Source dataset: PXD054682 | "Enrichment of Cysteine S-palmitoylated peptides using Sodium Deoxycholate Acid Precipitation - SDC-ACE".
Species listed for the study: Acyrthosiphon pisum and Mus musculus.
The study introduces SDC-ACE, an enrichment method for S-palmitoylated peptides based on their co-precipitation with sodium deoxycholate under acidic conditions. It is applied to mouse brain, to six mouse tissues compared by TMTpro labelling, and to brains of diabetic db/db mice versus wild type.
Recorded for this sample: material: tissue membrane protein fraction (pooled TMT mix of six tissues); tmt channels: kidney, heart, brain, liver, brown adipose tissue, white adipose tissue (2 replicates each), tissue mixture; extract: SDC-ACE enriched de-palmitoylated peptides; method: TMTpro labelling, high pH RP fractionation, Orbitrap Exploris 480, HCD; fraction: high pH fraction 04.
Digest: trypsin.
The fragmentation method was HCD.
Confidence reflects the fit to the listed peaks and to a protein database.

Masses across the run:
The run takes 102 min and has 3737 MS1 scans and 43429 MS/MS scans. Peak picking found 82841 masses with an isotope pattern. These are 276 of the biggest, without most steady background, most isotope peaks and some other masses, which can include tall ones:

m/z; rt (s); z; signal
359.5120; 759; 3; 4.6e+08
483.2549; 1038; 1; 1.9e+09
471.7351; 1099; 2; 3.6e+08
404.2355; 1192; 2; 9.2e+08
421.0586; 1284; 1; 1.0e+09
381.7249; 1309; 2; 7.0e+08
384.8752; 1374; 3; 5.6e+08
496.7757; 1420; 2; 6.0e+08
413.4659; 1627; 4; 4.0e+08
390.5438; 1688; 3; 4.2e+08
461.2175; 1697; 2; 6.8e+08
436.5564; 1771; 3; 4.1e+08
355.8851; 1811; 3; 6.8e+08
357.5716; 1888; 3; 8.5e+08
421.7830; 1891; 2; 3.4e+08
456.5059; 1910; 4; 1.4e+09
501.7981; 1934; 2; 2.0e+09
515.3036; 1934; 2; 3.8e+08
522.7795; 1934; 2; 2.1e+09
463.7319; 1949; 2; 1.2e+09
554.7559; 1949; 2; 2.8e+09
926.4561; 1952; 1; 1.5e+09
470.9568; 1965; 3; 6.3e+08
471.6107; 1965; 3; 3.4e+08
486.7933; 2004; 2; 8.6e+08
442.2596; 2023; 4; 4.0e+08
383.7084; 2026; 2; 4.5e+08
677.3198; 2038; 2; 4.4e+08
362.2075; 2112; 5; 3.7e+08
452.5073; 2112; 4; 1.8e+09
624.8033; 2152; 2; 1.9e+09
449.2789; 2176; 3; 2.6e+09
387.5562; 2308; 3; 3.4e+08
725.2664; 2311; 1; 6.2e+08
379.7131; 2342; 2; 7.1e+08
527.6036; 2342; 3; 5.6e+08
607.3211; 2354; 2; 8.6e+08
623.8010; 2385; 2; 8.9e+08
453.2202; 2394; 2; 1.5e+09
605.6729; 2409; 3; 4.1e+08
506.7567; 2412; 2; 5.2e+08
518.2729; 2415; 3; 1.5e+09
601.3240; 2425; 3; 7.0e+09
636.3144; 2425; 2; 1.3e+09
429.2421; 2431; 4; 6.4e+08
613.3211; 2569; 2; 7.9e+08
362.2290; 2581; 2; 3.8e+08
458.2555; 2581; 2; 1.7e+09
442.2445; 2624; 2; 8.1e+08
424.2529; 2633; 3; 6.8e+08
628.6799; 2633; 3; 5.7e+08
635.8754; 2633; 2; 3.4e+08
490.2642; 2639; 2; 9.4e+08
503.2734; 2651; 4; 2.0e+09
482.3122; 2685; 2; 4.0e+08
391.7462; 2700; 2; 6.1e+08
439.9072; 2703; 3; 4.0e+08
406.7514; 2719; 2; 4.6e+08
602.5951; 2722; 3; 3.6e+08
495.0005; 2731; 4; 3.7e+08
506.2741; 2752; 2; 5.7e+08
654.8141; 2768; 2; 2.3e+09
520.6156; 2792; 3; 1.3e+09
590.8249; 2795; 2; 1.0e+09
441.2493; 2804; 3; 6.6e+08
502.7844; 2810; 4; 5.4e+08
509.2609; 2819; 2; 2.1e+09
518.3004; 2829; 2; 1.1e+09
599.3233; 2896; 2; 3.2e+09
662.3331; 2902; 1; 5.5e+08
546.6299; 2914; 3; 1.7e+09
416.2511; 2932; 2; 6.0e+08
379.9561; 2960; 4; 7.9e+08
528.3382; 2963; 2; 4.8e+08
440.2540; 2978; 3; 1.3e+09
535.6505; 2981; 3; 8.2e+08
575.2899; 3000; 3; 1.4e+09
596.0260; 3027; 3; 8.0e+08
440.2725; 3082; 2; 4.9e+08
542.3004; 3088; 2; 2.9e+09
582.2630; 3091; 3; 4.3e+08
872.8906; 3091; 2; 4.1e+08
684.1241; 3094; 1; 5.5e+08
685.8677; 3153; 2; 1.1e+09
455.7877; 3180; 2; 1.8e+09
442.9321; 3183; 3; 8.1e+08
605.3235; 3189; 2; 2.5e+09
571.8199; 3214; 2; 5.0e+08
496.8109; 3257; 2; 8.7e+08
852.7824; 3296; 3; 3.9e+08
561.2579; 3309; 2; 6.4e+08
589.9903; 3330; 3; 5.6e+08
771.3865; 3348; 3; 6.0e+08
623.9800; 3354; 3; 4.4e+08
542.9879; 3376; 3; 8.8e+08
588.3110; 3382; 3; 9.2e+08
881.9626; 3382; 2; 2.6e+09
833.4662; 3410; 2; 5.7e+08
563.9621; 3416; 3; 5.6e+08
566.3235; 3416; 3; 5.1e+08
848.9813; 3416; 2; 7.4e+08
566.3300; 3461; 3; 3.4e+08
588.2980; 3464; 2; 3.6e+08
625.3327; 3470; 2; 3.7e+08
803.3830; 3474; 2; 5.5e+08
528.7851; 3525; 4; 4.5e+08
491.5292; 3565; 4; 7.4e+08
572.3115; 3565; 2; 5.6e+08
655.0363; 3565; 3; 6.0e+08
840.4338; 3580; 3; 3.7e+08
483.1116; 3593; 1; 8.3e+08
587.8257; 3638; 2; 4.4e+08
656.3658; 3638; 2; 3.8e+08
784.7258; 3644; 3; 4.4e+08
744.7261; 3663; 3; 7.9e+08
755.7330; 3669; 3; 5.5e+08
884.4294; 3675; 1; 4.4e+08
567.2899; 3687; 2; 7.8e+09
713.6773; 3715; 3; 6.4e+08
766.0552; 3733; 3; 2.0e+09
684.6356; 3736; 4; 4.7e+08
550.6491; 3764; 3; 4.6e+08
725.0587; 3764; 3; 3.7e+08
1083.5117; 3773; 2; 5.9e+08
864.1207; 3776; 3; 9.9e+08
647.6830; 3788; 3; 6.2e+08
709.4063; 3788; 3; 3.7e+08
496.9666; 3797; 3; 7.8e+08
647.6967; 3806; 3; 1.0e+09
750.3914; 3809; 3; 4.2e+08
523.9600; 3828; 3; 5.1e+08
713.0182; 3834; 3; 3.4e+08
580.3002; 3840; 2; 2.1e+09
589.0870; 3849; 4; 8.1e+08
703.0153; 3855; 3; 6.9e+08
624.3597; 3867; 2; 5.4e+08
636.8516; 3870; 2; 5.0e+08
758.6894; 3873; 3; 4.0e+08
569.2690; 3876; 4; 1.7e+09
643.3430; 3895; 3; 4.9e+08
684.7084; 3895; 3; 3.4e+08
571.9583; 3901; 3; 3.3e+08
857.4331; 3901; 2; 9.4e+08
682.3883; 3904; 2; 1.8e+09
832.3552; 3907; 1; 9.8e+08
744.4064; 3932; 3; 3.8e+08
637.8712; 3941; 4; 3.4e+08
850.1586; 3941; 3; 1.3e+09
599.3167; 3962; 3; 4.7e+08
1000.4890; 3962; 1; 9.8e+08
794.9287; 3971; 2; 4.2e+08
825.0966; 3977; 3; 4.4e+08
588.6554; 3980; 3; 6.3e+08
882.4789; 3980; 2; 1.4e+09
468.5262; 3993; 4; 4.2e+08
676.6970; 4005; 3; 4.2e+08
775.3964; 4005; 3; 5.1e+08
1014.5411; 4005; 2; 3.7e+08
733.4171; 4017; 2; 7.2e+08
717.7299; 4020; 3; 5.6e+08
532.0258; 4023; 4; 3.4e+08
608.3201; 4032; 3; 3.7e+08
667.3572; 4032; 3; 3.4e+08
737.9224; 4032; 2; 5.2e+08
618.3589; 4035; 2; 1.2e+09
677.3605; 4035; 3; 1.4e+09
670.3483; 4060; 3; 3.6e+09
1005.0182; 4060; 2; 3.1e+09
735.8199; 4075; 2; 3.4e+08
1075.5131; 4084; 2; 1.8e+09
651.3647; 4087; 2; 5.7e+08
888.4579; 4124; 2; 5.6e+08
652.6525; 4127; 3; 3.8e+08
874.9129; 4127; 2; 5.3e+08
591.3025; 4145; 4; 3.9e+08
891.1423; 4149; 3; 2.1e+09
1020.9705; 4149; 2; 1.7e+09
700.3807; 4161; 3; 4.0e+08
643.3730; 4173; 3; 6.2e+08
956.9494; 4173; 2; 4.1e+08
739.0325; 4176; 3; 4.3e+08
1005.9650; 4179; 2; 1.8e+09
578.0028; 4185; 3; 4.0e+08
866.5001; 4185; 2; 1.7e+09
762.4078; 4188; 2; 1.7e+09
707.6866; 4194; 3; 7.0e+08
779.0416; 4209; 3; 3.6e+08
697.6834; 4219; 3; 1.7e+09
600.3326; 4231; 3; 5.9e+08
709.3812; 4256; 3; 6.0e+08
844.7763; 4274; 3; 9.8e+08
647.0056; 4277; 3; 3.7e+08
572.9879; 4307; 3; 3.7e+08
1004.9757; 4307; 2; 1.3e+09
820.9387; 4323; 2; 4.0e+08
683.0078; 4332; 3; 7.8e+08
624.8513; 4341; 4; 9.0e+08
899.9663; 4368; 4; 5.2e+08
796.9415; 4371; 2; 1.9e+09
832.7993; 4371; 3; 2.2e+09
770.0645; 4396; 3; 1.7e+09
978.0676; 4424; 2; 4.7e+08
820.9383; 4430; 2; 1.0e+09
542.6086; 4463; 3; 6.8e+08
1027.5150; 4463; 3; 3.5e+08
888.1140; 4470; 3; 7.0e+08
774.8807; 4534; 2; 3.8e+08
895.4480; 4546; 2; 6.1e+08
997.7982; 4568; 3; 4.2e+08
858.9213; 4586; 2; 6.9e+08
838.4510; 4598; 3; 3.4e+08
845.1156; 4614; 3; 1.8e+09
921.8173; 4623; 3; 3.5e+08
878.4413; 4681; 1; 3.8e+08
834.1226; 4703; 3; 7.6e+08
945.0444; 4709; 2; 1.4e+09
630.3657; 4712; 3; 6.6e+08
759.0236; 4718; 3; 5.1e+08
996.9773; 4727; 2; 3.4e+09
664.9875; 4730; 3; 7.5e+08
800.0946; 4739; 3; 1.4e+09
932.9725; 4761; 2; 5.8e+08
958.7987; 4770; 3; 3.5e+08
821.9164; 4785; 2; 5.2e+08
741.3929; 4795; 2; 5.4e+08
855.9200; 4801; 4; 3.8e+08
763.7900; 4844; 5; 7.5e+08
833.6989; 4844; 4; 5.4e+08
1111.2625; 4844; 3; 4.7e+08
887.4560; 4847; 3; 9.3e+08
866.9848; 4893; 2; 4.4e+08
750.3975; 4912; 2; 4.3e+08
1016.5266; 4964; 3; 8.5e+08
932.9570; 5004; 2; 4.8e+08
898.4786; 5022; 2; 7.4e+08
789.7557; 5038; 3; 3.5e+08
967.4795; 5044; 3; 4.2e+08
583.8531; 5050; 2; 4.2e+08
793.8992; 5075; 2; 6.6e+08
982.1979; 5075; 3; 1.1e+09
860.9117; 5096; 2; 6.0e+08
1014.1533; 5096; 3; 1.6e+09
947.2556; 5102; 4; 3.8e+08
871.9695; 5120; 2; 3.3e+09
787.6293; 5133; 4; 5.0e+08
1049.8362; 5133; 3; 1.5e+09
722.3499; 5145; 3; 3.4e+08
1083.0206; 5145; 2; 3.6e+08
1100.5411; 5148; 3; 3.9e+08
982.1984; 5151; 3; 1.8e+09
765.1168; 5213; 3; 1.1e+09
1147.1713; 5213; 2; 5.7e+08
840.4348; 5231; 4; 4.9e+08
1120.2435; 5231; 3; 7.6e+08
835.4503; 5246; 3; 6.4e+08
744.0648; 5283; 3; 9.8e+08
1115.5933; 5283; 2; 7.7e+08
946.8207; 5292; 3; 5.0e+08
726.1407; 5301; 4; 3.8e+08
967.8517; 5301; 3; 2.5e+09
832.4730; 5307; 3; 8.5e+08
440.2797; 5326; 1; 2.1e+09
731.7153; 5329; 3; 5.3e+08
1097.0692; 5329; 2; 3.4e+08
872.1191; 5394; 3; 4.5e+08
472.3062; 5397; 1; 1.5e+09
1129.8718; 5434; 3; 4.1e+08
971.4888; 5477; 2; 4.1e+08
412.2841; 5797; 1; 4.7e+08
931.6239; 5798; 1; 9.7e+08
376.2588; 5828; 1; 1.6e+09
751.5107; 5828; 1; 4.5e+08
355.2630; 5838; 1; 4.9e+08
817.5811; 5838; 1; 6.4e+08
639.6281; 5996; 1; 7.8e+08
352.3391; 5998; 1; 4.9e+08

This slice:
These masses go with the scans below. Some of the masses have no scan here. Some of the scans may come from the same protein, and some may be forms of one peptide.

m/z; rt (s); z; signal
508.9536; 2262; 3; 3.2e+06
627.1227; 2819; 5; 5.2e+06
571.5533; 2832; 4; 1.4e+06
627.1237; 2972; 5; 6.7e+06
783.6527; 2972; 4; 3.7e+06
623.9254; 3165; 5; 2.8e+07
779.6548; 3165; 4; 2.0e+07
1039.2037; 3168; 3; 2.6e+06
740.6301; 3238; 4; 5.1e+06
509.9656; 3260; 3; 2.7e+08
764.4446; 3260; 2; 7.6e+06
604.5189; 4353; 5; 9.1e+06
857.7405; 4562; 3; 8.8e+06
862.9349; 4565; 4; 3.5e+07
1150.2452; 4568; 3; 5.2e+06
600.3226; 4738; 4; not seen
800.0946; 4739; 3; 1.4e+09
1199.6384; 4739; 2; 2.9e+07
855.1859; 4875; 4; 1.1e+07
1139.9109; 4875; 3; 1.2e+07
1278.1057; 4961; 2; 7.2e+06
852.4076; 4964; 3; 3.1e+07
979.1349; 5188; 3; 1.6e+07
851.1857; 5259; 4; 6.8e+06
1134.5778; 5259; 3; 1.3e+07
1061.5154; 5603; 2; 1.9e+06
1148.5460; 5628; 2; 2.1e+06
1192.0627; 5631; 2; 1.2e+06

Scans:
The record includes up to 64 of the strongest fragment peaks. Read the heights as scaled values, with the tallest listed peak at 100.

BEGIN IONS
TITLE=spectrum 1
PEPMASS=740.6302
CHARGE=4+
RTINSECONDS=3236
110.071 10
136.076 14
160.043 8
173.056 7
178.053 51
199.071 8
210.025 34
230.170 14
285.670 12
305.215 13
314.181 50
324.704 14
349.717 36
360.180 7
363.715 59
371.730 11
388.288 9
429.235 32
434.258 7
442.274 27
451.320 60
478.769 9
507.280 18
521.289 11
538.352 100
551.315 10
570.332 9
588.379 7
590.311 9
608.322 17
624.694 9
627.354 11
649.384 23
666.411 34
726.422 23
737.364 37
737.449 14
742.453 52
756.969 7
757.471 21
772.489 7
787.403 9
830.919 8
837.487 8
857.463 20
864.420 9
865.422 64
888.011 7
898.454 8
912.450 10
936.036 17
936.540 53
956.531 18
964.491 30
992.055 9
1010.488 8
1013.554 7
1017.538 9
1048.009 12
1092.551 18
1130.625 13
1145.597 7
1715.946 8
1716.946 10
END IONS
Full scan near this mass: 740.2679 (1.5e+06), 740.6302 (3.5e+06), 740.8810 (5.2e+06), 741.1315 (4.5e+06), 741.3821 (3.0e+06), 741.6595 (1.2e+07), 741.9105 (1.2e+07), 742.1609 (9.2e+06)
What it could be:
* HQGVMVGMGQK[TMTpro]DSYVGDEAQSK[TMTpro] (60%)
Peaks accounted for: H immonium 110.071; Y immonium 136.076; intact tag 305.215; y3-H2O++ 324.704; y1 451.320; y2 538.352; y3-NH3 649.384; y3 666.411; y4 737.449; y6-NH3 964.491; y16-H2O++ 1145.597

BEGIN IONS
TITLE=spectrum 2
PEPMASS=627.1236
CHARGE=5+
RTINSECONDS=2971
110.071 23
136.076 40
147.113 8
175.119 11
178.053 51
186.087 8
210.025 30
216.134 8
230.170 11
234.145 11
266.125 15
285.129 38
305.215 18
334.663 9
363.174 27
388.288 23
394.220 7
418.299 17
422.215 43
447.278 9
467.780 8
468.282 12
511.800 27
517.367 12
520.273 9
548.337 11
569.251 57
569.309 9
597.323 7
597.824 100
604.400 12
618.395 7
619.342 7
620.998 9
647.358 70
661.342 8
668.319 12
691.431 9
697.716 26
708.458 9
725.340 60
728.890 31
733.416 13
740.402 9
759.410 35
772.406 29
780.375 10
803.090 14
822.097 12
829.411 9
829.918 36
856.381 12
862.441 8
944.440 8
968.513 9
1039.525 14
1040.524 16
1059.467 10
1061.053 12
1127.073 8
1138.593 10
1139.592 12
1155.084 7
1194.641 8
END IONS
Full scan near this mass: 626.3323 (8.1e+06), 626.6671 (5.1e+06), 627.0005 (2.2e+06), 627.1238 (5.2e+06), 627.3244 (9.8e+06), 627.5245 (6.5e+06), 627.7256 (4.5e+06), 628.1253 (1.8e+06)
What it could be:
* HQGVM[Oxidation]VGMGQK[TMTpro]DSYVGDEAQSK[TMTpro]R (99%)
Peaks accounted for: H immonium 110.071; Y immonium 136.076; y1 175.119; int(QG) 186.087; b2 266.125; b5++ 285.129; intact tag 305.215; b6++ 334.663; b7++ 363.174; a4 394.220; b4 422.215; y5++ 447.278; y6++ 511.800; int(K[TMTpro]D) 548.337; b5 569.251; y7++ 569.309; y8++ 597.824; y9++ 647.358; b7-CH4SO 661.342; b6 668.319; y13+++ 697.716; b7 725.340; y10++ 728.890; int(GQK[TMTpro]D) 733.416; y14+++ 740.402; y15+++ 759.410; y11++ 772.406; y16+++ 803.090; y17+++ 822.097; b13-H2O++ 829.411; y12++ 829.918; b8 856.381; y8 1194.641

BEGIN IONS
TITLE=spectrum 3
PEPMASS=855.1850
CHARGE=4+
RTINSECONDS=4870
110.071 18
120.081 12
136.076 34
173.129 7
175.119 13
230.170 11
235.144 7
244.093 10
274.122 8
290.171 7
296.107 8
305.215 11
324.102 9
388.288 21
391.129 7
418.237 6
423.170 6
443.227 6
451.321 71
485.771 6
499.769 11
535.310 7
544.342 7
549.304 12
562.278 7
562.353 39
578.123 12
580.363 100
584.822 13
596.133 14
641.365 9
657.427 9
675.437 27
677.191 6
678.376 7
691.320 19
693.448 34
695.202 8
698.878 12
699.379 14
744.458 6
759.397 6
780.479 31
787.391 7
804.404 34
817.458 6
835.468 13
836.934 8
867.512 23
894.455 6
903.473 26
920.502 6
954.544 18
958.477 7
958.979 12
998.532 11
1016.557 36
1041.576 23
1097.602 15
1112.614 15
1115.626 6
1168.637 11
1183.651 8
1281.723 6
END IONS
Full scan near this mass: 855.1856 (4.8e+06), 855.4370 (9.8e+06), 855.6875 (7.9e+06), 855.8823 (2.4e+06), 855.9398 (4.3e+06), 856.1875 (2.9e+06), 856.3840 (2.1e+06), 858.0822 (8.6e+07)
What it could be:
* EK[TMTpro]LC[Carbamidomethyl]YVALDFENEM[Oxidation]ATAASSSSLEK[TMTpro] (95%)
* K[TMTpro]ELC[Carbamidomethyl]YVALDFENEM[Oxidation]ATAASSSSLEK[TMTpro] (5%)
Peaks accounted for (best match): F immonium 120.081; Y immonium 136.076; int(EN) 244.093; int(LC[Carbamidomethyl]) 274.122; int(C[Carbamidomethyl]Y-CO) 296.107; intact tag 305.215; int(C[Carbamidomethyl]Y) 324.102; int(NEM[Oxidation]) 391.129; b4++ 418.237; int(C[Carbamidomethyl]YV) 423.170; y1 451.321; b5++ 499.769; b2-H2O 544.342; b6++ 549.304; b2 562.353; y2 580.363; b7++ 584.822; b8++ 641.365; b3-H2O 657.427; b3 675.437; y11++ 678.376; y3 693.448; b9++ 698.878; b9++ isotope 699.379; y4 780.479; b4-H2O 817.458; b4 835.468; b11++ 836.934; y5 867.512; y6 954.544; b13++ 958.477; b13++ isotope 958.979; b5 998.532; y7 1041.576; b6 1097.602; y8 1112.614; b7 1168.637; y9 1183.651; b8 1281.723

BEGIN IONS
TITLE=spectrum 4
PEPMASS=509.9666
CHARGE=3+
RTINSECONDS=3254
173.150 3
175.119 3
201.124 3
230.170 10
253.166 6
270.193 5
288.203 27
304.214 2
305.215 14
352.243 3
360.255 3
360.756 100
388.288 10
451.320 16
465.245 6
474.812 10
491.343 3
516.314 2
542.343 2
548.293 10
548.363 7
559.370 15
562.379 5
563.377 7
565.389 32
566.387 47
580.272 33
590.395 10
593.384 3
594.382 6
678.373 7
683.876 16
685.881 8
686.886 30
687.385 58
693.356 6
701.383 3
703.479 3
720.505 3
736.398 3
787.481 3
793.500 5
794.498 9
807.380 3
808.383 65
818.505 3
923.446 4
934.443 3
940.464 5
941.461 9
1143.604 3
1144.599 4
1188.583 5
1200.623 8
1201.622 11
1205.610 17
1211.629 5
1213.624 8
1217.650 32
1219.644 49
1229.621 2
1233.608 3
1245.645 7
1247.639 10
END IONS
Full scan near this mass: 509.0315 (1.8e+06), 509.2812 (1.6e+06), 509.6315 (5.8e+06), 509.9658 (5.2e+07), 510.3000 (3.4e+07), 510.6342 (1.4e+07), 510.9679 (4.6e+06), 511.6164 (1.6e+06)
What it could be:
* [TMTpro]-C[Carbamidomethyl]DIDIRK[TMTpro] (99%)
Peaks accounted for: y2++ 304.214; intact tag 305.215; y3-NH3++ 352.243; y3++ 360.756; y1 451.320; b1 465.245; y5++ 474.812; b2 580.272; y2-NH3 590.395; b3 693.356; y3-NH3 703.479; y3 720.505; b4 808.383; y4-NH3 818.505

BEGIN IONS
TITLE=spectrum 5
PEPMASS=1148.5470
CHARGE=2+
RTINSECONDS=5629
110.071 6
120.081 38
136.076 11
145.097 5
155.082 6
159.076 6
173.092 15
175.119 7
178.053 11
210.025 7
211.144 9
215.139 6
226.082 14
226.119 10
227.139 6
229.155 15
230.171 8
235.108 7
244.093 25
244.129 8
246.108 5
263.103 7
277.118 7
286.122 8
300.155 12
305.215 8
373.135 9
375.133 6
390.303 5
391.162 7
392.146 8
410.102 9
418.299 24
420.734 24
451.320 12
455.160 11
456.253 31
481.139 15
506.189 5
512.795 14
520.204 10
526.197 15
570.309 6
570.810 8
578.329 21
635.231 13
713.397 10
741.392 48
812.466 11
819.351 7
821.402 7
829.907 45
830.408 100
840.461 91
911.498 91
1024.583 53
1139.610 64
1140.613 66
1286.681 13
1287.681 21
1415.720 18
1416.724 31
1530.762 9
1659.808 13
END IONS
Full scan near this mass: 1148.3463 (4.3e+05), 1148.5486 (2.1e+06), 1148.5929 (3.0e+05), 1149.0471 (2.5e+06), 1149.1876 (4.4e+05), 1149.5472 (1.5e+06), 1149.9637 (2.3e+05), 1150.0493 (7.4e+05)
What it could be:
* [TMTpro]-LC[Carbamidomethyl]YVALDFENEMATAASS (99%)
Peaks accounted for: F immonium 120.081; Y immonium 136.076; int(AT-CO) 145.097; int(AT-H2O) 155.082; int(AS) 159.076; int(AT) 173.092; int(EN-H2O) 226.082; int(ATA-H2O) 226.119; int(DF-CO) 235.108; int(EN) 244.093; int(ATA) 244.129; y3-H2O 246.108; int(DF) 263.103; int(FE) 277.118; int(ALD) 300.155; intact tag 305.215; int(ENE) 373.135; int(NEM) 375.133; a1 390.303; int(FEN) 391.162; int(DFE) 392.146; b1 418.299; int(DFEN) 506.189; int(FENE) 520.204; b2 578.329; a3 713.397; b3 741.392; a4 812.466; b4 840.461; b5 911.498; b6 1024.583; b7 1139.610; b7 isotope 1140.613; b8 1286.681; b9 1415.720; b9 isotope 1416.724

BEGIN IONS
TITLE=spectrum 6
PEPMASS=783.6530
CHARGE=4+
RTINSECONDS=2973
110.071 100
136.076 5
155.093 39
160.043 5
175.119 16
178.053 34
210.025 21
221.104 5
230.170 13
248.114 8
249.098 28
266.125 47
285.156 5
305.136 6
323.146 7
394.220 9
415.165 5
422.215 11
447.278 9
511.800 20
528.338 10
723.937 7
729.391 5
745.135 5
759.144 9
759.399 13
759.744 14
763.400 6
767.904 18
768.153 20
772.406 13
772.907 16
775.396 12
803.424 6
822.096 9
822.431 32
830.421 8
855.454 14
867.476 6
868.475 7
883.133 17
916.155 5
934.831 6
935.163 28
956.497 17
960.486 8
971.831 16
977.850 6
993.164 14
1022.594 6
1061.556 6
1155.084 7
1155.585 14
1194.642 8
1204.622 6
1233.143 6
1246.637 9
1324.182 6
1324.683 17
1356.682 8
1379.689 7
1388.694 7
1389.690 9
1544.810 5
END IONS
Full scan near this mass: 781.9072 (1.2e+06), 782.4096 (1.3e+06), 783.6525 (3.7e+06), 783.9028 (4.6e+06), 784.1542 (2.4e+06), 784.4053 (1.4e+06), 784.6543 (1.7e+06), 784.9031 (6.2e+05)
What it could be:
* HQGVMVGM[Oxidation]GQK[TMTpro]DSYVGDEAQSK[TMTpro]R (45%)
* HQGVM[Oxidation]VGMGQK[TMTpro]DSYVGDEAQSK[TMTpro]R (40%)
Peaks accounted for (best match): H immonium 110.071; Y immonium 136.076; y1 175.119; b2-H2O 248.114; b2-NH3 249.098; b2 266.125; int(QGV) 285.156; b3-H2O 305.136; b3 323.146; a4 394.220; b4 422.215; y5++ 447.278; y6++ 511.800; y11-H2O++ 763.400; y11++ 772.406; y11++ isotope 772.907; y6 1022.594; y8 1194.642

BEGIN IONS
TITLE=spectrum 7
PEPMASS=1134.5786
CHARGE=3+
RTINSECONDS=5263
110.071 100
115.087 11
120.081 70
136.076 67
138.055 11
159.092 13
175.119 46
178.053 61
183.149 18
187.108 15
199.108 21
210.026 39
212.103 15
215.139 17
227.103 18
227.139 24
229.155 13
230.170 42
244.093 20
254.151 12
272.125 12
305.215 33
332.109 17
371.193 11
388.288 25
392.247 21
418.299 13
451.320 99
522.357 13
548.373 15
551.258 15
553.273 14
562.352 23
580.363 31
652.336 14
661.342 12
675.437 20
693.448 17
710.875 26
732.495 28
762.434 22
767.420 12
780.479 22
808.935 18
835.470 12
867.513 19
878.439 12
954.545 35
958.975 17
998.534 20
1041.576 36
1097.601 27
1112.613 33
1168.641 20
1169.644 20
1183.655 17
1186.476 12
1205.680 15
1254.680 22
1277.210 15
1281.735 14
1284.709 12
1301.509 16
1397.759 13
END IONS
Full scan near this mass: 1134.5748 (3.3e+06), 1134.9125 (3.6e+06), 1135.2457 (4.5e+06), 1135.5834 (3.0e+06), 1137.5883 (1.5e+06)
Relative to scan 3, this peptide measures about 16.00 Da lighter. Recurring here: that scan's y2, y3, y4, y5, y6, y7, y8 and y9.
What it could be:
* EK[TMTpro]LC[Carbamidomethyl]YVALDFENEMATAASSSSLEK[TMTpro] (99%)
Peaks accounted for: F immonium 120.081; Y immonium 136.076; intact tag 305.215; y1 451.320; b2 562.352; y2 580.363; b3 675.437; y3 693.448; y4 780.479; b4 835.470; y5 867.513; y6 954.545; b5 998.534; y7 1041.576; b6 1097.601; y8 1112.613; b7 1168.641; b7 isotope 1169.644; y9 1183.655; y10 1284.709

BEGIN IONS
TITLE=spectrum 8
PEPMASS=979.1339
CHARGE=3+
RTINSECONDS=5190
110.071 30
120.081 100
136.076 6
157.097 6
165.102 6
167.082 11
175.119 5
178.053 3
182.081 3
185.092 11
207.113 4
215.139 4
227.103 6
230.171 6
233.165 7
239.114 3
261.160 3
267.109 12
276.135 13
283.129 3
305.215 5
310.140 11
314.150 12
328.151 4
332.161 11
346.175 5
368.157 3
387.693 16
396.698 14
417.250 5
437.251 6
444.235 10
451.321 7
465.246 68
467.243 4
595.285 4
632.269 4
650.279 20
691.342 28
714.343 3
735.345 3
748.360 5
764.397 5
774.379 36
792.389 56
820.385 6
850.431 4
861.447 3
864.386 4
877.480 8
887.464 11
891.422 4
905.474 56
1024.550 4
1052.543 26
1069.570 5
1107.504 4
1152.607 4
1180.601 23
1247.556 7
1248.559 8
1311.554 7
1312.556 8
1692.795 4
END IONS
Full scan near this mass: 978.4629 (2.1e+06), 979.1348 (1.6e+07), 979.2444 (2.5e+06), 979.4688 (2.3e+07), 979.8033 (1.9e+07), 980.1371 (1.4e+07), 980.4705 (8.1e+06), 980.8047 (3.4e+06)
What it could be:
* [TMTpro]-C[Carbamidomethyl]PETLFQPSFIGM[Oxidation]ESAGIHETTY (99%)
Peaks accounted for: H immonium 110.071; F immonium 120.081; Y immonium 136.076; int(PS-CO) 157.097; int(PS-H2O) 167.082; y1 182.081; int(PS) 185.092; int(TL) 215.139; int(PE) 227.103; int(LF-CO) 233.165; int(HE-CO) 239.114; int(LF) 261.160; int(HE) 267.109; int(FQ) 276.135; y2 283.129; intact tag 305.215; int(PET-H2O) 310.140; int(PSF-H2O) 314.150; int(PET) 328.151; int(PSF) 332.161; int(HET) 368.157; a1 437.251; b1 465.246; y5-H2O 632.269; y5 650.279; b3 691.342; a4 764.397; b4-H2O 774.379; b4 792.389; y7 820.385; a5 877.480; b5-H2O 887.464; y8 891.422; b5 905.474; a6 1024.550; b6 1052.543; y10 1107.504; a7 1152.607; b7 1180.601; y12-CH4SO 1247.556; y12-CH4SO isotope 1248.559; y12 1311.554; y12 isotope 1312.556

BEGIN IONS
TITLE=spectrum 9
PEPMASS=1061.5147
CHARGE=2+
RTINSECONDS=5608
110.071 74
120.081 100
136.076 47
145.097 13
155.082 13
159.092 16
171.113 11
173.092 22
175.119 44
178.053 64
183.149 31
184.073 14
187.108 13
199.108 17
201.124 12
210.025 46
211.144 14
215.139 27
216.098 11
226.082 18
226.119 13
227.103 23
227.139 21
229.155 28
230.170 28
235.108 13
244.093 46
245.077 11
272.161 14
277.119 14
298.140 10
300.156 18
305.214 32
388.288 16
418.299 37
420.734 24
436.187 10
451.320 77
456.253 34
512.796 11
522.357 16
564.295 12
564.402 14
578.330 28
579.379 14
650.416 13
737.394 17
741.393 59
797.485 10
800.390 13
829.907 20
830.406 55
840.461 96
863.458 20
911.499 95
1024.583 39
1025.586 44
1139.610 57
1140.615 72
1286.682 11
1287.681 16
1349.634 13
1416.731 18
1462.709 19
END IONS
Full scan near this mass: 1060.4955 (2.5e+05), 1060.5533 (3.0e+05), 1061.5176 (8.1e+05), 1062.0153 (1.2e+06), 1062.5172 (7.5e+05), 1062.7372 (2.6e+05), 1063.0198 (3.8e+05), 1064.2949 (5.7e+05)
Relative to scan 5, the neutral mass is about 174.06 Da lighter. Shared peaks include that scan's b1, b2, b3, b4, b5, b6, b7 and b8.
What it could be:
* [TMTpro]-LC[Carbamidomethyl]YVALDFENEMATAA (99%)
Peaks accounted for: F immonium 120.081; Y immonium 136.076; int(ALD) 300.156; intact tag 305.214; b1 418.299; b2 578.330; b3 741.393; b4 840.461; b5 911.499; b6 1024.583; b6 isotope 1025.586; b7 1139.610; b7 isotope 1140.615; b8 1286.682; b8 isotope 1287.681

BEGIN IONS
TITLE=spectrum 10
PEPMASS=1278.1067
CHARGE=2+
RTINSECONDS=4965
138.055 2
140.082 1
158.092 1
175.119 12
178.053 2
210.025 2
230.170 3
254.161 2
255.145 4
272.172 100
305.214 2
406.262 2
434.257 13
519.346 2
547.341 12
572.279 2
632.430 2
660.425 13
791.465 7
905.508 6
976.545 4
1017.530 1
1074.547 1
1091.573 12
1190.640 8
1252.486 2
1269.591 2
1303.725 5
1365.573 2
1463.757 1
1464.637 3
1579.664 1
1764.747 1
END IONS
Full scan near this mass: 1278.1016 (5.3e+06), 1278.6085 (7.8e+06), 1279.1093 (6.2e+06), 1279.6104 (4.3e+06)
What it could be:
* [TMTpro]-ELLMNADVIC[Carbamidomethyl]C[Carbamidomethyl]TC[Carbamidomethyl]VGAGDPR (99%)
Peaks accounted for: y1-NH3 158.092; y1 175.119; y2-H2O 254.161; y2-NH3 255.145; y2 272.172; intact tag 305.214; a1 406.262; b1 434.257; a2 519.346; b2 547.341; y6 572.279; a3 632.430; b3 660.425; b4 791.465; b5 905.508; b6 976.545; b7-NH3 1074.547; b7 1091.573; b8 1190.640; y11 1252.486; precursor-NH3++ 1269.591; b9 1303.725; y12 1365.573; b10 1463.757; y13 1464.637; y14 1579.664; y16 1764.747

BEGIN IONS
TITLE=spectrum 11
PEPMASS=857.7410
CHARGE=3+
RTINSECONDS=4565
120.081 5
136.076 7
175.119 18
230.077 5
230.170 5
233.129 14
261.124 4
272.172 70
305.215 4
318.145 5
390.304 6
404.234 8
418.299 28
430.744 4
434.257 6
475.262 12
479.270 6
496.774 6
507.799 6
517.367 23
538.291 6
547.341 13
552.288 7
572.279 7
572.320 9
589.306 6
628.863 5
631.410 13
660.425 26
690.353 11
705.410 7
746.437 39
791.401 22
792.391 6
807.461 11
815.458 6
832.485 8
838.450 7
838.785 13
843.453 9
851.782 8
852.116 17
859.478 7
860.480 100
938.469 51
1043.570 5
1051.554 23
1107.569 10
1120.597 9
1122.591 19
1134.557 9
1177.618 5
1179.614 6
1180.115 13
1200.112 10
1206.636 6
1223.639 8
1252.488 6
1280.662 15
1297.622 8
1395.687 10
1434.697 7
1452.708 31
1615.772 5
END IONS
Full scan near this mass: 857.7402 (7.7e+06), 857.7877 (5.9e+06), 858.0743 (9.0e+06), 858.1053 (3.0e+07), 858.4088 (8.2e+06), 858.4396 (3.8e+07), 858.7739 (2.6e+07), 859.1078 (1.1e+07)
Compared with scan 10, this peptide measures about 16.00 Da heavier. Shared peaks include that scan's b1, b2, b3, y1, y2, y6 and y11. Shifted by that mass: scan 10's b4 to 807.461, b7 to 1107.569, b8 to 1206.636.
What it could be:
* [TMTpro]-ELLM[Oxidation]NADVIC[Carbamidomethyl]C[Carbamidomethyl]TC[Carbamidomethyl]VGAGDPR (99%)
Peaks accounted for: y1 175.119; y2 272.172; intact tag 305.215; b1 434.257; b2 547.341; y6 572.279; b3 660.425; b4 807.461; b7-CH4SO 1043.570; b7 1107.569; b8 1206.636; y11 1252.488

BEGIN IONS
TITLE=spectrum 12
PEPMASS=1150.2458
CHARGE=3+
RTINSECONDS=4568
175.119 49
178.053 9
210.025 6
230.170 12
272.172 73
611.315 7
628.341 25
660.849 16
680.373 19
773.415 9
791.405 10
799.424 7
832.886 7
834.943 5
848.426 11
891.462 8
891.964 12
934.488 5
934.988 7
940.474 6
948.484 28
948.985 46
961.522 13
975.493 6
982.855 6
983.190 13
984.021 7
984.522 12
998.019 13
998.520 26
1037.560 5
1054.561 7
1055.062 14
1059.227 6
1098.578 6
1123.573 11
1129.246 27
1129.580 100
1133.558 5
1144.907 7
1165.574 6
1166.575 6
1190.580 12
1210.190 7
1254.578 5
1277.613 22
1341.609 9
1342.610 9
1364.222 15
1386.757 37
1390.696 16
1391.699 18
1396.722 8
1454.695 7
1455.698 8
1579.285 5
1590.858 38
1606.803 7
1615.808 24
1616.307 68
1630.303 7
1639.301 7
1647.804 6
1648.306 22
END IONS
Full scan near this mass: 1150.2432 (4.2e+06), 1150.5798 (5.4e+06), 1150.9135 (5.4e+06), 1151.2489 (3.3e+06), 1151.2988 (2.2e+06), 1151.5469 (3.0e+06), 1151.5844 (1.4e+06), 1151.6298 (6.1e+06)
What it could be:
* C[Carbamidomethyl]DIDIRK[TMTpro]DLYANNVLSGGTTM[Oxidation]YPGIADR (90%)
Peaks accounted for: y1 175.119; y6-NH3 611.315; y6 628.341; b8++ 660.849; y7 791.405; b12++ 891.462; b12++ isotope 891.964; b13++ 948.484; b13++ isotope 948.985; y9-CH4SO 975.493; b14++ 998.019; b14++ isotope 998.520; b15++ 1054.561; b15++ isotope 1055.062; y11-CH4SO 1133.558; y12-CH4SO 1190.580; y12 1254.578; y13-CH4SO 1277.613; y13 1341.609; y13 isotope 1342.610; y14-CH4SO 1390.696; y14-CH4SO isotope 1391.699; y14 1454.695; y14 isotope 1455.698

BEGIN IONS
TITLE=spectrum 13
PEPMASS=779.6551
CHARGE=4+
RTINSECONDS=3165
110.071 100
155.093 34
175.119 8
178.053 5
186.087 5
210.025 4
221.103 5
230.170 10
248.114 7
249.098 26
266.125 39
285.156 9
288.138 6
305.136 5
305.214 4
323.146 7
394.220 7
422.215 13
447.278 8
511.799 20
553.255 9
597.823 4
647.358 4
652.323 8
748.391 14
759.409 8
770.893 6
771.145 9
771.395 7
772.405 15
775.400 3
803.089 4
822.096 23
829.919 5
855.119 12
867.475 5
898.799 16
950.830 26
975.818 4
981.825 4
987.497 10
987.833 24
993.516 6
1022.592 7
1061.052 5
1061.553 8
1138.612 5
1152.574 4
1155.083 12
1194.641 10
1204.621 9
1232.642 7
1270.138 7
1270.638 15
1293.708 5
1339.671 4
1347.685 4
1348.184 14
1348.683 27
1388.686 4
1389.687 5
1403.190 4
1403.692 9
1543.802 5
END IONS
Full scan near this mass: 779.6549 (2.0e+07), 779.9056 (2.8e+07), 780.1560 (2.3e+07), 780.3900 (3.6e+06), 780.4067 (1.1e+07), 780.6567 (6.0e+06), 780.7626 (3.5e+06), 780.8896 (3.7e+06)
Relative to scan 2, this peptide measures about 15.99 Da lighter. Recurring here: scan 2's y8, y8++, y9++, y11++, y12++, y15+++, y16+++ and y17+++. Moved by the same mass: that scan's b5 to 553.255, b6 to 652.323.
What it could be:
* HQGVMVGMGQK[TMTpro]DSYVGDEAQSK[TMTpro]R (99%)
Peaks accounted for: H immonium 110.071; y1 175.119; int(QG) 186.087; b2-H2O 248.114; b2-NH3 249.098; b2 266.125; int(QGV) 285.156; int(GVM) 288.138; b3-H2O 305.136; intact tag 305.214; b3 323.146; a4 394.220; b4 422.215; y5++ 447.278; y6++ 511.799; b5 553.255; y8++ 597.823; y9++ 647.358; b6 652.323; y15+++ 759.409; y11++ 772.405; precursor-NH3++++ 775.400; y16+++ 803.089; y17+++ 822.096; y12++ 829.919; y18+++ 855.119; y19+++ 898.799; y21+++ 950.830; y22+++ 993.516; y6 1022.592; y15++ 1138.612; y8 1194.641; y17++ 1232.642; y9 1293.708; y19++ 1347.685; y11 1543.802

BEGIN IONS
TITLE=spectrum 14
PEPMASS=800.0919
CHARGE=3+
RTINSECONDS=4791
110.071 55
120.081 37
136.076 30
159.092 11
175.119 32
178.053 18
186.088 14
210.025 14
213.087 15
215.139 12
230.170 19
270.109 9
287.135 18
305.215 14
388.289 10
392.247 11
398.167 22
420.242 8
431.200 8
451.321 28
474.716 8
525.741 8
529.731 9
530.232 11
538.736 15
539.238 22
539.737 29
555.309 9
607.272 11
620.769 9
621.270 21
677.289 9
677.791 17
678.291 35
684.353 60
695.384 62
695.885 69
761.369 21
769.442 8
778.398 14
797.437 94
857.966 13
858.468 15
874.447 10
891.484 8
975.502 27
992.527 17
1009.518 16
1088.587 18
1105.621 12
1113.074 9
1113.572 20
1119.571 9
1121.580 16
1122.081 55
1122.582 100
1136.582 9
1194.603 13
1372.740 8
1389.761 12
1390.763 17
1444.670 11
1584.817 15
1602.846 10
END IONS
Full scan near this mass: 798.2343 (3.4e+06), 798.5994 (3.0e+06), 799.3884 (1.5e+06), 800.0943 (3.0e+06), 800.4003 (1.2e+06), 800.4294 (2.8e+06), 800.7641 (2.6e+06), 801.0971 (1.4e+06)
What it could be:
* [TMTpro]-SYELPDGQVITIGNERFR (99%)
Peaks accounted for: F immonium 120.081; Y immonium 136.076; y1 175.119; int(GQ) 186.088; int(PD) 213.087; int(IT) 215.139; int(PDG) 270.109; intact tag 305.215; b1 392.247; int(PDGQ) 398.167; b2 555.309; b3 684.353; y12++ 695.384; y12++ isotope 695.885; y6-NH3 761.369; a4 769.442; y6 778.398; b4 797.437; y15++ 857.966; y15++ isotope 858.468; y7-NH3 874.447; y7 891.484; y8-NH3 975.502; y8 992.527; b6 1009.518; y9-NH3 1088.587; y9 1105.621; b8 1194.603; y12-NH3 1372.740; y12 1389.761; y12 isotope 1390.763; y14-NH3 1584.817

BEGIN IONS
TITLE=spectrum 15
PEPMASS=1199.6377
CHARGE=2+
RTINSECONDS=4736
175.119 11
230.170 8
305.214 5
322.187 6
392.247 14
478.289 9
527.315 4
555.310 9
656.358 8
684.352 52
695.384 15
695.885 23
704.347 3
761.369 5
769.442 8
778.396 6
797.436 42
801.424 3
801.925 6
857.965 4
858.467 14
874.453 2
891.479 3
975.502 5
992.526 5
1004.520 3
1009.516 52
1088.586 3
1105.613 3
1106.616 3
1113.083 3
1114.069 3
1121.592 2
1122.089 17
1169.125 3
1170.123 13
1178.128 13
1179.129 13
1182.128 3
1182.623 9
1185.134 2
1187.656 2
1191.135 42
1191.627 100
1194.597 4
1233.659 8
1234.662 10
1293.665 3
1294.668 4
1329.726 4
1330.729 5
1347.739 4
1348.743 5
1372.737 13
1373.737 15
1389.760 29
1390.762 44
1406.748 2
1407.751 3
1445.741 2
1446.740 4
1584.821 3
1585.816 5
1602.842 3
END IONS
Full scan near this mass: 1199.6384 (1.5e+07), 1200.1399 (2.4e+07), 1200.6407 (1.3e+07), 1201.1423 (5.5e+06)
The same neutral mass as scan 14, in a different charge state. Recurring here: that scan's y1, y6, y7, y8, y9, y12, y12++ and y15++.
What it could be:
* [TMTpro]-SYELPDGQVITIGNERFR (99%)
Peaks accounted for: y1 175.119; intact tag 305.214; y2 322.187; b1 392.247; y3 478.289; a2 527.315; b2 555.310; a3 656.358; b3 684.352; y12++ 695.384; y12++ isotope 695.885; y5-NH3 704.347; y6-NH3 761.369; a4 769.442; y6 778.396; b4 797.436; y14++ 801.424; y15++ 857.965; y7-NH3 874.453; y7 891.479; y8-NH3 975.502; y8 992.526; b6 1009.516; y9-NH3 1088.586; y9 1105.613; y9 isotope 1106.616; y10-NH3 1187.656; precursor-NH3++ 1191.135; precursor-NH3++ isotope 1191.627; b8 1194.597; b9 1293.665; b9 isotope 1294.668; y12-NH3 1372.737; y12-NH3 isotope 1373.737; y12 1389.760; y12 isotope 1390.762; b10 1406.748; b10 isotope 1407.751; y14-NH3 1584.821; y14-NH3 isotope 1585.816

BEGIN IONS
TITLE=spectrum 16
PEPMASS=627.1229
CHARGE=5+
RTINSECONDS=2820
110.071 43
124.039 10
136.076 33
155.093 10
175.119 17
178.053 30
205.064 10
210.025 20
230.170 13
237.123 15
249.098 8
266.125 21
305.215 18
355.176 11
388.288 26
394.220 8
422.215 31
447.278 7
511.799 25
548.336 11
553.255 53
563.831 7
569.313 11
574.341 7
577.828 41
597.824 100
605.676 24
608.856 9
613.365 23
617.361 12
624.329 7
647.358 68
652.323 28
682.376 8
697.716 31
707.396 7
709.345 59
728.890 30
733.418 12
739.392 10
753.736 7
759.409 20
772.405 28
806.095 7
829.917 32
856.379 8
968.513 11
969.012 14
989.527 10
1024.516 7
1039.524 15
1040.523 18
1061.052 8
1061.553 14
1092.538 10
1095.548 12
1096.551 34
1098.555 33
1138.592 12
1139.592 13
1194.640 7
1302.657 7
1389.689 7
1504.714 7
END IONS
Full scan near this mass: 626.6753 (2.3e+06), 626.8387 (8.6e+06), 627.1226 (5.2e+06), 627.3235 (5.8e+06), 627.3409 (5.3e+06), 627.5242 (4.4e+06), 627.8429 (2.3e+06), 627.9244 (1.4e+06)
Same precursor as scan 2, but 3 min earlier. A modification may sit on another residue here, which would move the fragments between the two sites. Recurring here: scan 2's y8, y8++, y9++, y10++, y11++, y12++, y13+++ and y15+++.
What it could be:
* HQGVMVGM[Oxidation]GQK[TMTpro]DSYVGDEAQSK[TMTpro]R (99%)
Peaks accounted for: H immonium 110.071; Y immonium 136.076; y1 175.119; int(GM[Oxidation]) 205.064; b2-NH3 249.098; b2 266.125; intact tag 305.215; b7++ 355.176; a4 394.220; b4 422.215; y5++ 447.278; y6++ 511.799; int(K[TMTpro]D) 548.336; b5 553.255; y7++ 569.313; y8++ 597.824; a6 624.329; y9++ 647.358; b6 652.323; y13+++ 697.716; b7 709.345; y10++ 728.890; int(GQK[TMTpro]D) 733.418; y15+++ 759.409; y11++ 772.405; y12++ 829.917; b8 856.379; y8 1194.640

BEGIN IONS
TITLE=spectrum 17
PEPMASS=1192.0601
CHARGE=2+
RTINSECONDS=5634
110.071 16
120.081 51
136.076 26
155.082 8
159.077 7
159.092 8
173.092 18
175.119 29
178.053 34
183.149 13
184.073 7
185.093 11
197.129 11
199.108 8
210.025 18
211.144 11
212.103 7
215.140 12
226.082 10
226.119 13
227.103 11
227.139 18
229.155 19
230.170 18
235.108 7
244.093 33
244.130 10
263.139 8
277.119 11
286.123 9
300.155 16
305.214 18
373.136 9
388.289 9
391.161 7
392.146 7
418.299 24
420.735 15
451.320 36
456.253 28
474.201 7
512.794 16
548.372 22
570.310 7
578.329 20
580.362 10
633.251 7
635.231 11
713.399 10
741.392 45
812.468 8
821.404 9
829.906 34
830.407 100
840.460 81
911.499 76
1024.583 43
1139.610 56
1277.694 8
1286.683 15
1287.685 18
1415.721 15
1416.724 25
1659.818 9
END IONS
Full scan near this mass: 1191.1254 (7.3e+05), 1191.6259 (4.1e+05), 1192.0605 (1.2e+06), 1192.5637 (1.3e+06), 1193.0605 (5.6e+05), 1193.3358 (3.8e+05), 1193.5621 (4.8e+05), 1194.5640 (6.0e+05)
Against scan 5, the neutral mass is about 87.03 Da heavier. Recurring here: scan 5's b2, b3, b4, b5, b6, b7, b8 and b9.
What it could be:
* [TMTpro]-LC[Carbamidomethyl]YVALDFENEMATAASSS (99%)
Peaks accounted for: F immonium 120.081; Y immonium 136.076; int(ATA-H2O) 226.119; int(ATA) 244.130; int(ALD) 300.155; intact tag 305.214; int(ENE) 373.136; int(FEN) 391.161; int(DFE) 392.146; b1 418.299; b2 578.329; a3 713.399; b3 741.392; a4 812.468; b4 840.460; b5 911.499; b6 1024.583; b7 1139.610; b8 1286.683; b8 isotope 1287.685; b9 1415.721

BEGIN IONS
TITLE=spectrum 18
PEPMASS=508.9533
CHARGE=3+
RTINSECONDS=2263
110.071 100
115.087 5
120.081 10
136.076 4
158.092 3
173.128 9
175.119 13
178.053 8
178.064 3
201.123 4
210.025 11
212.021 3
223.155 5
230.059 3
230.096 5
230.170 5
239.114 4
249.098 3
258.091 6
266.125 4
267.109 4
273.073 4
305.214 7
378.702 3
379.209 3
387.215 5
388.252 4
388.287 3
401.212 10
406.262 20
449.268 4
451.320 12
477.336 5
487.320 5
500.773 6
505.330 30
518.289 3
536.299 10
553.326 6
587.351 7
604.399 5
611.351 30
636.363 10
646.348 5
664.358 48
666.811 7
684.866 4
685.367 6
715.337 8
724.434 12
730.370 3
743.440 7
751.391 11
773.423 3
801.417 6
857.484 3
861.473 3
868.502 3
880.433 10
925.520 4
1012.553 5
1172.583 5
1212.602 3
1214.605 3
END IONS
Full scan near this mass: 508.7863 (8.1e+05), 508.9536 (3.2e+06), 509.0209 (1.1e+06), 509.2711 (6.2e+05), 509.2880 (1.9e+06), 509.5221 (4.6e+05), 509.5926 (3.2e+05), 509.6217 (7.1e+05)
What it could be:
* [TMTpro]-SGSQHIC[Carbamidomethyl]K[TMTpro] (99%)
Peaks accounted for: H immonium 110.071; int(QH) 266.125; intact tag 305.214; int(QHI) 379.209; b5++ 401.212; b2 449.268; y1 451.320; b3-H2O 518.289; b3 536.299; y2 611.351; a4 636.363; b4-H2O 646.348; b4 664.358; y3 724.434; a5 773.423; b5 801.417

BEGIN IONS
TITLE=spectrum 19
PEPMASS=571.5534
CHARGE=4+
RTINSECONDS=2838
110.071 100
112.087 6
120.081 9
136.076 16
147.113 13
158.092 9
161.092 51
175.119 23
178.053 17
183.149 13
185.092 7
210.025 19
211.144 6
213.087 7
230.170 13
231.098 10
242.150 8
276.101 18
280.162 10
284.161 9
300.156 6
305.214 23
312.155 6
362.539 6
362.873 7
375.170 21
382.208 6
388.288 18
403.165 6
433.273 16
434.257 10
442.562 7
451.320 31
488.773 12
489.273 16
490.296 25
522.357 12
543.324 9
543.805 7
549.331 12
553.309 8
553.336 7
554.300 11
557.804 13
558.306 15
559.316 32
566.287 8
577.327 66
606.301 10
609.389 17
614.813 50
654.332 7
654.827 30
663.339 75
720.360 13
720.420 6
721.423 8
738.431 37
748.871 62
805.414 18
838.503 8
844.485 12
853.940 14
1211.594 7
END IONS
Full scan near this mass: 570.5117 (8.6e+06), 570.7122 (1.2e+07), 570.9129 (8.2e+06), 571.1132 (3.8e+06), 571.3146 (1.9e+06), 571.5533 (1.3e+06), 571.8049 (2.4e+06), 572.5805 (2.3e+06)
What it could be:
* [TMTpro]-QGSPLGNPPGHREFVSSGR (99%)
Peaks accounted for: H immonium 110.071; R-NH3 immonium 112.087; F immonium 120.081; y1-NH3 158.092; y1 175.119; int(PL-CO) 183.149; int(SP) 185.092; int(PL) 211.144; intact tag 305.214; int(PLGN) 382.208; b1 433.273; y12+++ 442.562; b2 490.296; a3 549.331; b3-H2O 559.316; y10++ 566.287; b3 577.327; y11-NH3++ 606.301; y11++ 614.813; y12-H2O++ 654.332; y12-NH3++ 654.827; y12++ 663.339; y13++ 720.360; y14++ 748.871; y15++ 805.414; b6 844.485; y16++ 853.940; y11-NH3 1211.594

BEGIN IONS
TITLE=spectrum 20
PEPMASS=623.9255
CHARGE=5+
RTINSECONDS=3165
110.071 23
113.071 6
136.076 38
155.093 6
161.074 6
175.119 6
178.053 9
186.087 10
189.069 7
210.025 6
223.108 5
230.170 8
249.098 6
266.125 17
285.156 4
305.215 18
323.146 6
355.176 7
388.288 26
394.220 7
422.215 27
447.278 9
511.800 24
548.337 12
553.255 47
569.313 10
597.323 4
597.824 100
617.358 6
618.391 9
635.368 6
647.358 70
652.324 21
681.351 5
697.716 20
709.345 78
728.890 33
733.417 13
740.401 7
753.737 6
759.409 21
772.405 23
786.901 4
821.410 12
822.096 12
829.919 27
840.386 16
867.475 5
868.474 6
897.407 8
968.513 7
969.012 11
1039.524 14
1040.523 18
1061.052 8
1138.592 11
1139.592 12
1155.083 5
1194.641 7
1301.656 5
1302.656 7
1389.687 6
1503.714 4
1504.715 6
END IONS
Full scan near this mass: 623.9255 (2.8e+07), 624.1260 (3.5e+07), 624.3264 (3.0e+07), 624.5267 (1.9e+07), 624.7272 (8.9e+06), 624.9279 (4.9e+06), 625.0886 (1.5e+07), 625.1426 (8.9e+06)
The same neutral mass as scan 13, in a different charge state and at about the same time. Recurring here: that scan's y6++, y8, y8++, y9++, y11++, y12++, y15+++ and y17+++.
What it could be:
* HQGVMVGMGQK[TMTpro]DSYVGDEAQSK[TMTpro]R (99%)
Peaks accounted for: H immonium 110.071; Y immonium 136.076; int(GM-CO) 161.074; y1 175.119; int(QG) 186.087; int(GM) 189.069; b2-NH3 249.098; b2 266.125; int(QGV) 285.156; intact tag 305.215; b3 323.146; b7++ 355.176; a4 394.220; b4 422.215; y5++ 447.278; y6++ 511.800; int(K[TMTpro]D) 548.337; b5 553.255; y7++ 569.313; y8++ 597.824; int(K[TMTpro]DS-H2O) 617.358; int(GQK[TMTpro]) 618.391; int(K[TMTpro]DS) 635.368; y9++ 647.358; b6 652.324; a7 681.351; y13+++ 697.716; b7 709.345; y10++ 728.890; int(GQK[TMTpro]D) 733.417; y14+++ 740.401; y15+++ 759.409; y11++ 772.405; b12++ 786.901; b13-H2O++ 821.410; y17+++ 822.096; y12++ 829.919; b8 840.386; b9 897.407; y8 1194.641

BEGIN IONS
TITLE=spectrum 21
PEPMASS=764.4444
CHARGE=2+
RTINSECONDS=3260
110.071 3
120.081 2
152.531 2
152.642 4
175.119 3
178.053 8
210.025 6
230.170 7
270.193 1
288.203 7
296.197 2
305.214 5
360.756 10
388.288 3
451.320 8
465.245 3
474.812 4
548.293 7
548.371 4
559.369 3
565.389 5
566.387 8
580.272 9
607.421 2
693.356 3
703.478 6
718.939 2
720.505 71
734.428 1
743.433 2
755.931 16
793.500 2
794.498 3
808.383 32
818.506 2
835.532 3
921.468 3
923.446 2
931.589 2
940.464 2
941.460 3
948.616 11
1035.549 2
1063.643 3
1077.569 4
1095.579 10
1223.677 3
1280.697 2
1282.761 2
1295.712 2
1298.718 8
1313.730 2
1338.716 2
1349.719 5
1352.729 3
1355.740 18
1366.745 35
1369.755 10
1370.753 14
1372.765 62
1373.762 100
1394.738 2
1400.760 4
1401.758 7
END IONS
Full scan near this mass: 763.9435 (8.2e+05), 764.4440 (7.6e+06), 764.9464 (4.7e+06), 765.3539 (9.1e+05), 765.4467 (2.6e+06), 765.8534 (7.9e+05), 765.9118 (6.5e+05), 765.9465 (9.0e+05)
Same neutral mass as scan 4, in a different charge state and at about the same time. Recurring here: that scan's b1, b2, b3, b4, y1, y3 and y5++.
What it could be:
* [TMTpro]-C[Carbamidomethyl]DIDIRK[TMTpro] (99%)
Peaks accounted for: intact tag 305.214; y1 451.320; b1 465.245; y5++ 474.812; b2 580.272; y2 607.421; b3 693.356; y3-NH3 703.478; y3 720.505; precursor-NH3++ 755.931; b4 808.383; y4-NH3 818.506; y4 835.532; b5 921.468; y5-NH3 931.589; y5 948.616; y6 1063.643; b6 1077.569

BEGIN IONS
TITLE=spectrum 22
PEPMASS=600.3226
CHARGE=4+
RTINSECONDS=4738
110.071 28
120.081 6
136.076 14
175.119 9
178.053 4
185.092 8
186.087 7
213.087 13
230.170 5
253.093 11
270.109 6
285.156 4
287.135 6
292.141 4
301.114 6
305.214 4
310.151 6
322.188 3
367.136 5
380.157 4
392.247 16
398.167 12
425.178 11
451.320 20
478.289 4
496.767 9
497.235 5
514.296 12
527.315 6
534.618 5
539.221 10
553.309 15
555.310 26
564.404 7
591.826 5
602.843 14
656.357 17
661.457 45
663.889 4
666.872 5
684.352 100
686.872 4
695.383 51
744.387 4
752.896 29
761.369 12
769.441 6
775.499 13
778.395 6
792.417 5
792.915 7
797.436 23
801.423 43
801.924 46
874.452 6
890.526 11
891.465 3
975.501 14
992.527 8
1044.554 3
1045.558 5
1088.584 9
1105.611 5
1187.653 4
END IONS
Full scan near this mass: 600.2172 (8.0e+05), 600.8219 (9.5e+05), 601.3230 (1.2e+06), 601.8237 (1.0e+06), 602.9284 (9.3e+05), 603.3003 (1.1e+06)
The same neutral mass as scan 15, at another charge and at about the same time. Shared peaks include that scan's y1, y2, y3, y6, y8, y9, y12++ and y14++.
What it could be:
* [TMTpro]-SYELPDGQVITIGNERFR (99%)
Peaks accounted for: F immonium 120.081; Y immonium 136.076; y1 175.119; int(PD-CO) 185.092; int(GQ) 186.087; int(PD) 213.087; int(PDG) 270.109; int(GQV) 285.156; int(DGQ) 301.114; intact tag 305.214; y2 322.188; b1 392.247; int(PDGQ) 398.167; y3 478.289; y8++ 496.767; int(PDGQV) 497.235; a2 527.315; y14+++ 534.618; y9++ 553.309; b2 555.310; y10++ 602.843; a3 656.357; y11++ 666.872; b3 684.352; y12-NH3++ 686.872; y12++ 695.383; y13-NH3++ 744.387; y13++ 752.896; y6-NH3 761.369; a4 769.441; y6 778.395; y14-H2O++ 792.417; y14-NH3++ 792.915; b4 797.436; y14++ 801.423; y14++ isotope 801.924; y7-NH3 874.452; y8-NH3 975.501; y8 992.527; y9-NH3 1088.584; y9 1105.611; y10-NH3 1187.653

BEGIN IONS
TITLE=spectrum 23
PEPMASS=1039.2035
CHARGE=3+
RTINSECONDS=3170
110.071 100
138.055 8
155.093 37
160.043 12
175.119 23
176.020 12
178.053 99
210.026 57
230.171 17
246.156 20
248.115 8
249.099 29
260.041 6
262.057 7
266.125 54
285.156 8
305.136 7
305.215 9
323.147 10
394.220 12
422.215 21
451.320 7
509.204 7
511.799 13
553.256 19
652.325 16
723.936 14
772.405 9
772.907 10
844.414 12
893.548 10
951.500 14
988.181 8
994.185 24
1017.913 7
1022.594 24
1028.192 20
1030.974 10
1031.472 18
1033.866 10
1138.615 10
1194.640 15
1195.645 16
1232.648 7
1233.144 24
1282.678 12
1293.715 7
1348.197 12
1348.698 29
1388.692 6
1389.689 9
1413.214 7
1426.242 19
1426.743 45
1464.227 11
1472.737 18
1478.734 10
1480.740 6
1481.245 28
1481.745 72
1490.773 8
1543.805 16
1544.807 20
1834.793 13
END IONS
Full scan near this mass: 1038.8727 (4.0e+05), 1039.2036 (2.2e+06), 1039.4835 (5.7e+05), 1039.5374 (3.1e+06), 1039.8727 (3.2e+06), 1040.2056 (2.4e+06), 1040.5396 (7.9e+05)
Same neutral mass as scan 20, in a different charge state and at about the same time. Recurring here: that scan's b3, b4, b5, b6, y1, y6++, y8 and y11++.
What it could be:
* HQGVMVGMGQK[TMTpro]DSYVGDEAQSK[TMTpro]R (99%)
Peaks accounted for: H immonium 110.071; y1 175.119; b2-H2O 248.115; b2-NH3 249.099; b2 266.125; int(QGV) 285.156; b3-H2O 305.136; intact tag 305.215; b3 323.147; a4 394.220; b4 422.215; y6++ 511.799; b5 553.256; b6 652.325; y11++ 772.405; y11++ isotope 772.907; y5 893.548; y6 1022.594; y15++ 1138.615; y8 1194.640; y8 isotope 1195.645; y17++ 1232.648; y9 1293.715; y22-NH3++ 1481.245; y22-NH3++ isotope 1481.745; y11 1543.805; y11 isotope 1544.807

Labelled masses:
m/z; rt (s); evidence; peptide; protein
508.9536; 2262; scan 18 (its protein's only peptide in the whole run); [TMTpro]-SGSQHIC[Carbamidomethyl]K[TMTpro]; Pcif1 (rests on one peptide)
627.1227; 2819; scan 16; HQGVMVGM[Oxidation]GQK[TMTpro]DSYVGDEAQSK[TMTpro]R; Actc1 (or a close relative)
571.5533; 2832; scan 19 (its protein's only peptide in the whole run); [TMTpro]-QGSPLGNPPGHREFVSSGR; C1rl (rests on one peptide)
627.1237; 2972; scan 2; HQGVM[Oxidation]VGMGQK[TMTpro]DSYVGDEAQSK[TMTpro]R; Actc1 (or a close relative)
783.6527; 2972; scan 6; HQGVMVGM[Oxidation]GQK[TMTpro]DSYVGDEAQSK[TMTpro]R (site uncertain); Actc1 (or a close relative)
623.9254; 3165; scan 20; HQGVMVGMGQK[TMTpro]DSYVGDEAQSK[TMTpro]R; Actc1 (or a close relative)
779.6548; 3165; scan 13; HQGVMVGMGQK[TMTpro]DSYVGDEAQSK[TMTpro]R; Actc1 (or a close relative)
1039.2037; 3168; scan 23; HQGVMVGMGQK[TMTpro]DSYVGDEAQSK[TMTpro]R; Actc1 (or a close relative)
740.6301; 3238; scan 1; HQGVMVGMGQK[TMTpro]DSYVGDEAQSK[TMTpro] (uncertain); Actc1 (or a close relative), if the peptide is right
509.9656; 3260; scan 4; [TMTpro]-C[Carbamidomethyl]DIDIRK[TMTpro]; Actc1 (or a close relative)
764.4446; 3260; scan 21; [TMTpro]-C[Carbamidomethyl]DIDIRK[TMTpro]; Actc1 (or a close relative)
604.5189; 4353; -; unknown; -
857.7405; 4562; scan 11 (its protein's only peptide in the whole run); [TMTpro]-ELLM[Oxidation]NADVIC[Carbamidomethyl]C[Carbamidomethyl]TC[Carbamidomethyl]VGAGDPR; Upf1 (rests on one peptide)
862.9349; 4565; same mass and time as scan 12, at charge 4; C[Carbamidomethyl]DIDIRK[TMTpro]DLYANNVLSGGTTM[Oxidation]YPGIADR; Actc1 (or a close relative)
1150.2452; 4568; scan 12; C[Carbamidomethyl]DIDIRK[TMTpro]DLYANNVLSGGTTM[Oxidation]YPGIADR; Actc1 (or a close relative)
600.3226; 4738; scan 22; [TMTpro]-SYELPDGQVITIGNERFR; Actc1 (or a close relative)
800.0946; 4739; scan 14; [TMTpro]-SYELPDGQVITIGNERFR; Actc1 (or a close relative)
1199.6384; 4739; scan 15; [TMTpro]-SYELPDGQVITIGNERFR; Actc1 (or a close relative)
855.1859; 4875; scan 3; EK[TMTpro]LC[Carbamidomethyl]YVALDFENEM[Oxidation]ATAASSSSLEK[TMTpro]; Actc1 (or a close relative)
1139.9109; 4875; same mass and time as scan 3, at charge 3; EK[TMTpro]LC[Carbamidomethyl]YVALDFENEM[Oxidation]ATAASSSSLEK[TMTpro]; Actc1 (or a close relative)
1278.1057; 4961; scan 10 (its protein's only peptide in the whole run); [TMTpro]-ELLMNADVIC[Carbamidomethyl]C[Carbamidomethyl]TC[Carbamidomethyl]VGAGDPR; Upf1 (rests on one peptide)
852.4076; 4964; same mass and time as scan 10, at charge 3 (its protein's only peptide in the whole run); [TMTpro]-ELLMNADVIC[Carbamidomethyl]C[Carbamidomethyl]TC[Carbamidomethyl]VGAGDPR; Upf1 (rests on one peptide)
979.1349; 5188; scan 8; [TMTpro]-C[Carbamidomethyl]PETLFQPSFIGM[Oxidation]ESAGIHETTY; Actc1 (or a close relative)
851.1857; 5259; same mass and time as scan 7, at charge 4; EK[TMTpro]LC[Carbamidomethyl]YVALDFENEMATAASSSSLEK[TMTpro]; Actc1 (or a close relative)
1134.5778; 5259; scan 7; EK[TMTpro]LC[Carbamidomethyl]YVALDFENEMATAASSSSLEK[TMTpro]; Actc1 (or a close relative)
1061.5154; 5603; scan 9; [TMTpro]-LC[Carbamidomethyl]YVALDFENEMATAA; Actc1 (or a close relative)
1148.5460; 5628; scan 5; [TMTpro]-LC[Carbamidomethyl]YVALDFENEMATAASS; Actc1 (or a close relative)
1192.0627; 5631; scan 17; [TMTpro]-LC[Carbamidomethyl]YVALDFENEMATAASSS; Actc1 (or a close relative)

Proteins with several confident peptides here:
- Scans 2, 3, 4, 5, 6, 7, 8, 9, 12, 13, 14, 15, 16, 17, 20, 21, 22 and 23: 9 peptides of Actin, alpha cardiac muscle 1 (Actc1, P68033). These scans cover residues 42-64, 216-281 and 287-314 of its 377 residues. Each could also come from a close relative. Scan 1 may belong here too.